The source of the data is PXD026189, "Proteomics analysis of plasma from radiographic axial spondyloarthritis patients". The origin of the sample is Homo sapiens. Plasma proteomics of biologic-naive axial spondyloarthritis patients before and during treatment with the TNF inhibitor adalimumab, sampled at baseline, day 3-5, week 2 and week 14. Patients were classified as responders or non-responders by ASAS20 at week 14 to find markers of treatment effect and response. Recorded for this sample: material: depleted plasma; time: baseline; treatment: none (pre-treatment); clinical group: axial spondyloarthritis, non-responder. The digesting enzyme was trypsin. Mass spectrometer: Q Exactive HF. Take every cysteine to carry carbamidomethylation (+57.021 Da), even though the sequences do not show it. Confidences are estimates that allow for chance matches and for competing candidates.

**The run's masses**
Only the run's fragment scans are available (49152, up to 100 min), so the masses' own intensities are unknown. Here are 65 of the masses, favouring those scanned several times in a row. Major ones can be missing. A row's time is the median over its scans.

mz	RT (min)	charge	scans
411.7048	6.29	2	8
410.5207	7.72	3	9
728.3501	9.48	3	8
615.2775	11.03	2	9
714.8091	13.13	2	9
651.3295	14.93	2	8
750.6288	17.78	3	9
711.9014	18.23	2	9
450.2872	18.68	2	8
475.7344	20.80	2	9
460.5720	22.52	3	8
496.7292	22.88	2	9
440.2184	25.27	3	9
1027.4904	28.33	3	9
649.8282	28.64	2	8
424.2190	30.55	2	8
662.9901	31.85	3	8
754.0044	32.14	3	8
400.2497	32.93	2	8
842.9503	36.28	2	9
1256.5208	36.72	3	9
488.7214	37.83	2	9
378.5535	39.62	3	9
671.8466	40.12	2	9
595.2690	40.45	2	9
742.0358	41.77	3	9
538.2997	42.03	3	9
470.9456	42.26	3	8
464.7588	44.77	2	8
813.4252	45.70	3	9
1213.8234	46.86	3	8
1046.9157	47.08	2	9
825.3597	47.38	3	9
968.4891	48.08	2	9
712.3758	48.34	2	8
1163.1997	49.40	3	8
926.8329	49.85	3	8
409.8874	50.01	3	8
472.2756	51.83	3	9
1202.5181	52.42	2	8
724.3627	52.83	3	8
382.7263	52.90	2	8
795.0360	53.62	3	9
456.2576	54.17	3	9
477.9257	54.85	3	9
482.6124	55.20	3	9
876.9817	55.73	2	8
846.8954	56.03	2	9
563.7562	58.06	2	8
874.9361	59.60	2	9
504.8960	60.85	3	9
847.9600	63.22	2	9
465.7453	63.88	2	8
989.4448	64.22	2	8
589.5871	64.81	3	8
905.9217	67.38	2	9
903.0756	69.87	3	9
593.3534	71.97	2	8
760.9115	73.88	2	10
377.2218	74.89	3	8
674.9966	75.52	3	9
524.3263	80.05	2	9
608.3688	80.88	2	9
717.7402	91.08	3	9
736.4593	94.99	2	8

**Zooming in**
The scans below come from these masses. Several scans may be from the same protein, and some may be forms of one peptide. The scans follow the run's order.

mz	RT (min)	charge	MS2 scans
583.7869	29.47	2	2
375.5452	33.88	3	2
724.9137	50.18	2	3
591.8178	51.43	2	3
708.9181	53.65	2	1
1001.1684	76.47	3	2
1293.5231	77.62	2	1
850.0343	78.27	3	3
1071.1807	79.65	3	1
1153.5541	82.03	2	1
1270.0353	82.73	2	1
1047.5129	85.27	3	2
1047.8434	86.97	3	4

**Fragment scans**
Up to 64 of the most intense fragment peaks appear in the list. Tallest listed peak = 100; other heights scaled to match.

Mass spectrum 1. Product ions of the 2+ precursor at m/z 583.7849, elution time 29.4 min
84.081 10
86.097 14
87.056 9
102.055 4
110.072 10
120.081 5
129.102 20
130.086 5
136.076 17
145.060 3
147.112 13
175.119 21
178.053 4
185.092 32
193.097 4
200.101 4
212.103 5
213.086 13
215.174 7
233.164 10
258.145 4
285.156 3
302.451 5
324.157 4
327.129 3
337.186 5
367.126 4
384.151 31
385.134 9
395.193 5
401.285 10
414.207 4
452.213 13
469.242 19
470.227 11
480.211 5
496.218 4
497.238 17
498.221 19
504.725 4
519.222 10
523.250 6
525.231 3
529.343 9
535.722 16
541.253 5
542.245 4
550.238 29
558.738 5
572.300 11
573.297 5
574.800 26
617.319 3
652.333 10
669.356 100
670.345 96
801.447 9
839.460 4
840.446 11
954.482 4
Identified fragments:
ion	m/z
y1 +K	147.112
y6	670.345
y8 +GL	840.446
y9 +N	954.482
b2 +DP	213.086
b3 +N	327.129
b4 +G	384.151
b5 +L	497.238
y1-H2O	129.102
y1-NH3	130.086
y2-H2O	258.145
y6-H2O	652.333
b4-NH3	367.126
b5-NH3	480.211
a2	185.092
a5	469.242
internal NGL	285.156
internal PPE	324.157
internal PPEA	395.193
immonium K-NH3	84.081
immonium L/I	86.097
immonium N	87.056
immonium E	102.055
Top candidate: DPNGLPPEAQ[Deamidated]K
Confidence in the match: 45%
Also possible: DPN[Deamidated]GLPPEAQK (40%); something else (15%)
The site of the modification is ambiguous.

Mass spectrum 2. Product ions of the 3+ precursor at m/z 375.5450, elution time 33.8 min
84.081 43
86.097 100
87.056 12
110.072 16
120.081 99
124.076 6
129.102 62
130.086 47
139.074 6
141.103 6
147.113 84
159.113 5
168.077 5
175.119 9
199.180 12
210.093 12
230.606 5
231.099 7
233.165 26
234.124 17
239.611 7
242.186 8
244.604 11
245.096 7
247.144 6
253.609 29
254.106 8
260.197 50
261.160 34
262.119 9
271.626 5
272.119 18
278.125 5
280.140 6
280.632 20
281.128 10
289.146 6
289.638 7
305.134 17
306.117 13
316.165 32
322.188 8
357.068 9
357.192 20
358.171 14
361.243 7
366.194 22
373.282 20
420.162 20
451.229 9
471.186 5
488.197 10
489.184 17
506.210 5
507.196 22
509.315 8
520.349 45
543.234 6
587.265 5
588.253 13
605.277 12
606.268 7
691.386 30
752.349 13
Identified fragments:
ion	m/z
y1 +K	147.113
y2 +L	260.197
y3 +L	373.282
y4 +F	520.349
b5	605.277
b6 +F	752.349
y1-H2O	129.102
y1-NH3	130.086
y2-H2O	242.186
b5-H2O	587.265
immonium K-NH3	84.081
immonium L/I	86.097
immonium F	120.081
Top candidate: MLSCLFLLK
Confidence in the match: 98%

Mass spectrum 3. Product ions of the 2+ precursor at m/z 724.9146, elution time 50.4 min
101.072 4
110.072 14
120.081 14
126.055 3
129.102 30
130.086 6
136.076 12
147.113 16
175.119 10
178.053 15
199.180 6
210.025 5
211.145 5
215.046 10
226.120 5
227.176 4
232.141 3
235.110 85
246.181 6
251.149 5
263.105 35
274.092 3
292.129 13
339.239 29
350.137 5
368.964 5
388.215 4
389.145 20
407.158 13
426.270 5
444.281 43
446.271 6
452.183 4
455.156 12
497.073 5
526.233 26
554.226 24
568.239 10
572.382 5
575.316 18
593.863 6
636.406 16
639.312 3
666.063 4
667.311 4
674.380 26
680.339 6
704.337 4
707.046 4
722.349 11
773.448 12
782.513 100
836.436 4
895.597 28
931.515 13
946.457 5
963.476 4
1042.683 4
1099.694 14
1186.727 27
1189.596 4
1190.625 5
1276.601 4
Identified fragments:
ion	m/z
y1 +K	147.113
y2 +V	246.181
y4 +PT	444.281
y5 +K	572.382
y7 +PL	782.513
y8 +I	895.597
y10 +GF	1099.694
y11 +S	1186.727
y11²⁺	593.863
b2 +M[Dioxidation]V	263.105
b3 +S	350.137
b4 +G	407.158
b5 +F	554.226
b6 +I	667.311
y1-H2O	129.102
y1-NH3	130.086
y4-H2O	426.270
b4-H2O	389.145
a2	235.110
a5	526.233
a6	639.312
internal IP	211.145
internal SGF	292.129
internal PLK	339.239
internal PLKPTV	636.406
immonium F	120.081
Top candidate: M[Dioxidation]VSGFIPLKPTVK
Confidence in the match: 90%

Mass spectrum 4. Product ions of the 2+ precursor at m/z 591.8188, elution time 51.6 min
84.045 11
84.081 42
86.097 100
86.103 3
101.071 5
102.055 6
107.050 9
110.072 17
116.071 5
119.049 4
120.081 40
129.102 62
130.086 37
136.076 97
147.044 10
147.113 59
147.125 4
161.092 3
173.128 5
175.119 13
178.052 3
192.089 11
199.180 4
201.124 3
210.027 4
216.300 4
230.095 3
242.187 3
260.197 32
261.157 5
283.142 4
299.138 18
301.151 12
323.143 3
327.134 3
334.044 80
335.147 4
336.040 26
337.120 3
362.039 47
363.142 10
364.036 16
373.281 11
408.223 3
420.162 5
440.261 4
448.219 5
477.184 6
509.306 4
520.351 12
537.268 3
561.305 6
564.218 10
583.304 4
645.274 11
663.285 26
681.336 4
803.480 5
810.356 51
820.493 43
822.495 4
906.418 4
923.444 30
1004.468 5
Compared with scan 2, the neutral mass is about 58.01 Da heavier. The peaks in common include scan 2's y1, y2, y3 and y4. Shifted by that mass: that scan's b5 to 663.285, b6 to 810.356.
Identified fragments:
ion	m/z
y1 +K	147.113
y2 +L	260.197
y3 +L	373.281
y4 +F	520.351
b5	663.285
b6 +F	810.356
b7 +L	923.444
y1-H2O	129.102
y1-NH3	130.086
y2-H2O	242.187
b5-H2O	645.274
precursor-NH3²⁺	583.304
immonium K-NH3	84.081
immonium L/I	86.097
immonium F	120.081
Top candidate: [Acetyl]-M[Oxidation]LSCLFLLK
Confidence in the match: 85%
Also possible: something else (15%)

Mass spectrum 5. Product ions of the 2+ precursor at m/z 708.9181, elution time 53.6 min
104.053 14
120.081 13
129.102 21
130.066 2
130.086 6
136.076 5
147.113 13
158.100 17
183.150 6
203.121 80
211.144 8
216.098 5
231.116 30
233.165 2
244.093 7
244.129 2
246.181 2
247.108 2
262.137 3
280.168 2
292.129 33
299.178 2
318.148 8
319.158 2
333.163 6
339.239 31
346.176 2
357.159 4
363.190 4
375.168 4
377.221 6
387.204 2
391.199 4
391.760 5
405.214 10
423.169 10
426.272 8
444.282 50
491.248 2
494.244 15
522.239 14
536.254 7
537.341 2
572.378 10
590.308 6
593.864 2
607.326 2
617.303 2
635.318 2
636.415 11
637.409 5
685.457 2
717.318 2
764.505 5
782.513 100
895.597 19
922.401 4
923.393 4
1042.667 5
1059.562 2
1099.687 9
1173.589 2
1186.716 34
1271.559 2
Against scan 3, the neutral mass is about 31.99 Da lighter. Recurring here: that scan's y2, y4, y5, y7, y8, y10, y11 and y11²⁺. Shifted by that mass: scan 3's b2 to 231.116, b3 to 318.148, b4 to 375.168, b5 to 522.239, b6 to 635.318.
Identified fragments:
ion	m/z
y1 +K	147.113
y2 +V	246.181
y4 +PT	444.282
y5 +K	572.378
y6 +L	685.457
y7 +P	782.513
y7²⁺	391.760
y8 +I	895.597
y9 +F	1042.667
y10 +G	1099.687
y11 +S	1186.716
y11²⁺	593.864
b2 +MV	231.116
b3 +S	318.148
b4 +G	375.168
b5 +F	522.239
b6 +I	635.318
y1-H2O	129.102
y1-NH3	130.086
y4-H2O	426.272
y7-H2O	764.505
b4-H2O	357.159
a2	203.121
a5	494.244
a6	607.326
internal IP-CO	183.150
internal IP	211.144
internal VSG	244.129
internal SGF	292.129
internal PLK	339.239
internal VSGF	391.199
internal SGFI	405.214
internal PLKPT	537.341
immonium M	104.053
immonium F	120.081
Top candidate: MVSGFIPLKPTVK
Confidence in the match: 99%

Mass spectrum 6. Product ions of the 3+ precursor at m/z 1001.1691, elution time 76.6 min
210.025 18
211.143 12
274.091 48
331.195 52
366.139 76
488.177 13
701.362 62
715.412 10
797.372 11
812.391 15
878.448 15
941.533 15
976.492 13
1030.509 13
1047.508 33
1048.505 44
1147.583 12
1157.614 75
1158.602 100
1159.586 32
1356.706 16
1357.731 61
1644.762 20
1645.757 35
Identified fragments:
ion	m/z
y21²⁺	1159.586
b2 +PL	211.143
Top candidate: PLEDQTVEEGATAVLECEVSRENAKVK
Confidence in the match: 30%
Also possible: NTAMLGLGSDSEGFSRKSPSAISTGTLVSK via the M+3 peak (15%); something else (55%)
More than one peptide fits the precursor and some of the fragments.

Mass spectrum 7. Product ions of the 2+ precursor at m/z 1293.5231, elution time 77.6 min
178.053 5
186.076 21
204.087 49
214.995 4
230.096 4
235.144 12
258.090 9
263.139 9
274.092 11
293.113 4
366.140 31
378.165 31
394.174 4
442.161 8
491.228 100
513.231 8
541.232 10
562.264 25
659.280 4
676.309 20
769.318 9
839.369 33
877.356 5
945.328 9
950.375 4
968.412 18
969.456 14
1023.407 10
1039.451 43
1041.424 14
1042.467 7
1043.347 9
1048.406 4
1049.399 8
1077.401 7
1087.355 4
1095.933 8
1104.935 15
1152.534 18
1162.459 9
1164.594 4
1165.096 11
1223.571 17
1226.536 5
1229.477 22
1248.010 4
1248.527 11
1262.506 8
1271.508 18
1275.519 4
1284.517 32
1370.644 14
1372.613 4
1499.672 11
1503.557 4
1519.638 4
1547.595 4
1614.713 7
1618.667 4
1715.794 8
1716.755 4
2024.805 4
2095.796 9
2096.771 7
Identified fragments:
ion	m/z
y3 +CSK	394.174
y4 +P	491.228
y5 +A	562.264
y6 +N	676.309
y7 +Y	839.369
y8 +E	968.412
y9 +A	1039.451
y10 +I	1152.534
y11 +A	1223.571
y12 +F	1370.644
y13²⁺ +E[Cation:K]	769.318
y15²⁺ +TD	877.356
y17²⁺ +YE	1023.407
y18²⁺ +Y	1104.935
y19²⁺ +D	1162.459
b2 +VY	263.139
b3 +D	378.165
b4 +Y	541.232
b8	1049.399
b12	1547.595
b16	2024.805
b17 +A	2095.796
y6-NH3	659.280
y13-H2O	1519.638
y18-H2O²⁺	1095.933
a2	235.144
a4	513.231
precursor-H2O²⁺	1284.517
internal PC-CO	230.096
internal PC	258.090
internal YE	293.113
internal YDY	442.161
Top candidate: VYDYYETDEFAIAEYNAPCSK with a potassium ion in place of a proton (+37.956 Da) (unlocalised)
Confidence in the match: 90%

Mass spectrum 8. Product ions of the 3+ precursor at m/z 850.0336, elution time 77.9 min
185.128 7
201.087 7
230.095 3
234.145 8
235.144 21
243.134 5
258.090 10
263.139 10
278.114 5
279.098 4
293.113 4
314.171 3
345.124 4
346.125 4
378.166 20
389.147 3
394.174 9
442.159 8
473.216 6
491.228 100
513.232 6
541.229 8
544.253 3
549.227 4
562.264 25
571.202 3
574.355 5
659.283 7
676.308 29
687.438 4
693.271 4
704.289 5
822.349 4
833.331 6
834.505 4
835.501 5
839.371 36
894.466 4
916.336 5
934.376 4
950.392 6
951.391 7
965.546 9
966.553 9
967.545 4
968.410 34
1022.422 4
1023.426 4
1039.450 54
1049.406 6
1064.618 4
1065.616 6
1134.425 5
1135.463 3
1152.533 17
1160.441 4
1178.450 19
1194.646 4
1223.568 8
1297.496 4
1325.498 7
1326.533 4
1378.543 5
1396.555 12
Relative to scan 7, the neutral mass is about 37.95 Da lighter. Recurring here: that scan's y4, y5, y6, y7, y8, y9, y10 and y11.
Identified fragments:
ion	m/z
y2 +SK	234.145
y3 +C	394.174
y4 +P	491.228
y5 +A	562.264
y6 +N	676.308
y7 +Y	839.371
y8 +E	968.410
y9 +A	1039.450
y10 +I	1152.533
y11 +A	1223.568
b2 +VY	263.139
b3 +D	378.166
b4 +Y	541.229
b5 +Y	704.289
b6 +E	833.331
b7 +T	934.376
b8 +D	1049.406
b9 +E	1178.450
b11 +FA	1396.555
y4-H2O	473.216
y5-H2O	544.253
y6-NH3	659.283
y7-NH3	822.349
y8-NH3	951.391
y9-NH3	1022.422
b9-H2O	1160.441
b11-H2O	1378.543
a2	235.144
a4	513.232
internal AI	185.128
internal AE	201.087
internal PC-CO	230.095
internal PC	258.090
internal YN	278.114
internal YD	279.098
internal YE	293.113
internal IAE	314.171
internal PCS	345.124
internal ETD	346.125
internal YDY	442.159
internal DYYE	571.202
y9-NH3 iso1	1023.426
Top candidate: VYDYYETDEFAIAEYNAPCSK
Confidence in the match: 99%

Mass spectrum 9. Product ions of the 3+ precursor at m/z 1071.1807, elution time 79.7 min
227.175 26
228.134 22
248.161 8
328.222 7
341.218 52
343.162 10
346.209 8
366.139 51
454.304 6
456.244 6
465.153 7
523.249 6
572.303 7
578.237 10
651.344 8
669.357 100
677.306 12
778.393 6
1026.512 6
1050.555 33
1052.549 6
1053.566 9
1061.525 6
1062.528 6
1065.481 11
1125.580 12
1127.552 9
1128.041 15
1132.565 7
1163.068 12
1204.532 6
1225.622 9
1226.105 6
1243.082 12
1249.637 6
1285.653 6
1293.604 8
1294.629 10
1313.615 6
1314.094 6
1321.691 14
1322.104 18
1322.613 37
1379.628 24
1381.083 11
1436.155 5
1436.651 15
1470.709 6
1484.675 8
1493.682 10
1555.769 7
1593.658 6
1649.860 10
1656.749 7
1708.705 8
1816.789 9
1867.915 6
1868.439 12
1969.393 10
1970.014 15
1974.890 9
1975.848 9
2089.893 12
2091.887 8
Identified fragments:
ion	m/z
y3 +AQK	346.209
y5 +PE	572.303
y6 +P	669.357
y10	1050.555
y12 +RD	1321.691
y14 +FS	1555.769
y14²⁺	778.393
y18²⁺	1026.512
y20²⁺ +DS	1127.552
y21²⁺ +A	1163.068
y22²⁺ +C	1243.082
y23²⁺ +T	1293.604
y24²⁺ +G	1322.104
y25²⁺ +D	1379.628
y26²⁺ +L	1436.155
b2 +LL	227.175
b3 +N	341.218
b4 +L	454.304
b15	1656.749
y6-H2O	651.344
y19-NH3²⁺	1061.525
y24-NH3²⁺	1313.615
y27-NH3²⁺	1484.675
internal LN	228.134
internal NLD	343.162
internal LNLD	456.244
internal PPEAQ	523.249
y24²⁺ iso1	1322.613
y26²⁺ iso1	1436.651
Top candidate: LLNLDGTCADSYSFVFSRDPNGLPPEAQK
Confidence in the match: 99%

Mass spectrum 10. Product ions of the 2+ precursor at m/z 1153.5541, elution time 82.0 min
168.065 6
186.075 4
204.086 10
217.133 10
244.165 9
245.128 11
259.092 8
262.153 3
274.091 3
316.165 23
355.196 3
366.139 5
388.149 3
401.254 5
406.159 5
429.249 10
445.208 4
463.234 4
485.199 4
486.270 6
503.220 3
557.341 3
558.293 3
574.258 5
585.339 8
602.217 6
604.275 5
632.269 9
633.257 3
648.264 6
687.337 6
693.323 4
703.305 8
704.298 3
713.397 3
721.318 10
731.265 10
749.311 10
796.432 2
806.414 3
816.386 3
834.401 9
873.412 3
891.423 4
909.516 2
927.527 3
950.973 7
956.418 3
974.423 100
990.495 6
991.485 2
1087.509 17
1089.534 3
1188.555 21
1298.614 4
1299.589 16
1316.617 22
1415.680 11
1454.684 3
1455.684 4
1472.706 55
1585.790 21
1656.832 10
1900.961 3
Identified fragments:
ion	m/z
y2 +PK	244.165
y5 +CDE	648.264
y6 +T	749.311
y8 +PQ	974.423
y9 +L	1087.509
y10 +T	1188.555
y11 +Q	1316.617
y12 +V	1415.680
y13 +G	1472.706
y14 +L	1585.790
y15 +A	1656.832
y17²⁺ +PF	950.973
b2 +EE	259.092
b3 +F	406.159
b6 +PFA	721.318
b7 +L	834.401
b8 +G	891.423
b9 +V	990.495
y3-H2O	355.196
y8-H2O	956.418
y11-H2O	1298.614
y11-NH3	1299.589
y13-H2O	1454.684
y13-NH3	1455.684
b3-H2O	388.149
b4-H2O	485.199
b5-H2O	632.269
b6-H2O	703.305
b7-H2O	816.386
b8-H2O	873.412
a6	693.323
internal FP-CO	217.133
internal FP	245.128
internal PFA	316.165
internal PFAL	429.249
internal FPFA	463.234
internal PFALG	486.270
internal PFALGV	585.339
internal PQTCDE	731.265
Top candidate: EEFPFALGVQTLPQTCDEPK
Confidence in the match: 99%

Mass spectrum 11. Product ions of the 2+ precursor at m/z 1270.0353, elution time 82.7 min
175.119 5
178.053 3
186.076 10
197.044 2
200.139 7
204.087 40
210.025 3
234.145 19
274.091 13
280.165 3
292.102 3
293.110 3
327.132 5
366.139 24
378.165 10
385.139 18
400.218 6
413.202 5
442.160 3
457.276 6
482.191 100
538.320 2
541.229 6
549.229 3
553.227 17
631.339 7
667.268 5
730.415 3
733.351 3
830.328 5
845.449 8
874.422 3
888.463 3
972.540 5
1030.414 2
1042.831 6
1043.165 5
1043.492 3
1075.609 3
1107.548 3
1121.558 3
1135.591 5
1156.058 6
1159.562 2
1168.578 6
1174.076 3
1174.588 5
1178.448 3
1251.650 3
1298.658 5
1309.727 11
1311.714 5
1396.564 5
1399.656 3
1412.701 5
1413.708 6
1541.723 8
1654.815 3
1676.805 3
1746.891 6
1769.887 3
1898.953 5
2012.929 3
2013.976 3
Identified fragments: nothing assigned
Top candidate: no confident match

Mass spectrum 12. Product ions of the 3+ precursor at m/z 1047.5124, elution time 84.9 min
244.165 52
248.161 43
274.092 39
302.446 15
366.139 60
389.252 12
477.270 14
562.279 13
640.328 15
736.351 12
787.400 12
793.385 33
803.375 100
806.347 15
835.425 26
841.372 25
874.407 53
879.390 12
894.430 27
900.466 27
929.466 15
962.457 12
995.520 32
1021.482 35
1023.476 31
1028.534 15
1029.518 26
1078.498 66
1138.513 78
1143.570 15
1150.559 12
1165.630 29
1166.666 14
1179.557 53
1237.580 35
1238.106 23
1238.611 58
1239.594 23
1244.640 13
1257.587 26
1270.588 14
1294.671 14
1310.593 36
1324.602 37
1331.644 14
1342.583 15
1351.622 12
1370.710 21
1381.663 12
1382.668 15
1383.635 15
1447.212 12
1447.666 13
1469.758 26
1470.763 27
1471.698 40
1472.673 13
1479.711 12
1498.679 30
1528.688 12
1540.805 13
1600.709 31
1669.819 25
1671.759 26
Identified fragments:
ion	m/z
y5	477.270
y8 +GQM	793.385
y9 +T	894.430
y10 +E	1023.476
y11 +D	1138.513
y12 +V	1237.580
y13 +S	1324.602
y14 +F	1471.698
y14²⁺	736.351
y15 +E	1600.709
y16 +A	1671.759
b6	640.328
b7 +F	787.400
b8 +L	900.466
b9 +Q	1028.534
b10 +D	1143.570
b11 +N	1257.587
b12 +I	1370.710
b13 +V	1469.758
b14 +A	1540.805
b15 +E	1669.819
b15²⁺	835.425
b11-H2O	1239.594
b13 iso1	1470.763
Top candidate: KDPEGLFLQDNIVAEFSVDETGQMSATAK
Confidence in the match: 98%
Likely also present: YRGDQDATM[Oxidation]SILDISM[Oxidation]MTGFAPDTDDLK/3 at m/z 1047.14, with y7 803.375, b7 806.347, y9 1021.482, y10 1078.498, y11 1179.557, y12 1310.593

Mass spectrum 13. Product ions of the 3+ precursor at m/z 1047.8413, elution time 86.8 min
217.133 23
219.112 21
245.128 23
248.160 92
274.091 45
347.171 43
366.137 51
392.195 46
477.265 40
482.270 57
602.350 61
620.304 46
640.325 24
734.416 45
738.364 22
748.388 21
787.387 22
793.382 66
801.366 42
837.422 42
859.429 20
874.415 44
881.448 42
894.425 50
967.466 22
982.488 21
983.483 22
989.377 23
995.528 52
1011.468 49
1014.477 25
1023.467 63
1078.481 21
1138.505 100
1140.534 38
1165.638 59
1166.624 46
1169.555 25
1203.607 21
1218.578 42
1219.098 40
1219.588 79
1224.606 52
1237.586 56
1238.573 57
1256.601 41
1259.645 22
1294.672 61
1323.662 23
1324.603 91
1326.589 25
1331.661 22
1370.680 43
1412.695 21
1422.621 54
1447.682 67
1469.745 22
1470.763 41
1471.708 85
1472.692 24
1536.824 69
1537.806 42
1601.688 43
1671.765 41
Identified fragments:
ion	m/z
y5	477.265
y8 +GQM	793.382
y9 +T	894.425
y10 +E	1023.467
y11 +D	1138.505
y12 +V	1237.586
y13 +S	1324.603
y16 +AEF	1671.765
b6	640.325
b7 +F	787.387
b12	1370.680
b13 +V	1469.745
b11-H2O²⁺	620.304
Top candidate: KDPEGLFLQDNIVAEFSVDETGQMSATAK via the M+1 peak
Confidence in the match: 90%

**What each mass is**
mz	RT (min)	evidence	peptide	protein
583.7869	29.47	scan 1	DPNGLPPEAQ[Deamidated]K (site uncertain)	RBP4
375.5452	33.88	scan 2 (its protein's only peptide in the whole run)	MLSCLFLLK	WFDC3 (rests on one peptide)
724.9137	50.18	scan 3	M[Dioxidation]VSGFIPLKPTVK	A2M (or a close relative)
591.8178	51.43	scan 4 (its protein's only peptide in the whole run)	[Acetyl]-M[Oxidation]LSCLFLLK	WFDC3 (rests on one peptide)
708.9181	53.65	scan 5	MVSGFIPLKPTVK	A2M (or a close relative)
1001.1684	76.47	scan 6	PLEDQTVEEGATAVLECEVSRENAKVK (only a guess)	-
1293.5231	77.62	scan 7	VYDYYETDEFAIAEYNAPCSK and a potassium ion in place of a proton (+37.956 Da), position not fixed by the fragments	A2M
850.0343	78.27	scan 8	VYDYYETDEFAIAEYNAPCSK	A2M
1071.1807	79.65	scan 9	LLNLDGTCADSYSFVFSRDPNGLPPEAQK	RBP4
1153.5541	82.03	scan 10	EEFPFALGVQTLPQTCDEPK	A2M
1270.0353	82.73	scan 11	unknown	-
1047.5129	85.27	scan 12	KDPEGLFLQDNIVAEFSVDETGQMSATAK	RBP4
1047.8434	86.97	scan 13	KDPEGLFLQDNIVAEFSVDETGQMSATAK via the M+1 peak	RBP4

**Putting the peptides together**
- Scans 1, 9, 12 and 13: 3 peptides of Retinol-binding protein 4 (RBP4, P02753). These scans cover residues 48-76 and 140-168 of its 201 residues.
- Scans 3, 5, 7, 8 and 10: 3 peptides of Alpha-2-macroglobulin (A2M, P01023). These scans cover residues 1337-1356, 1385-1397 and 1449-1469 of its 1474 residues. 1 of the peptides could also come from a close relative.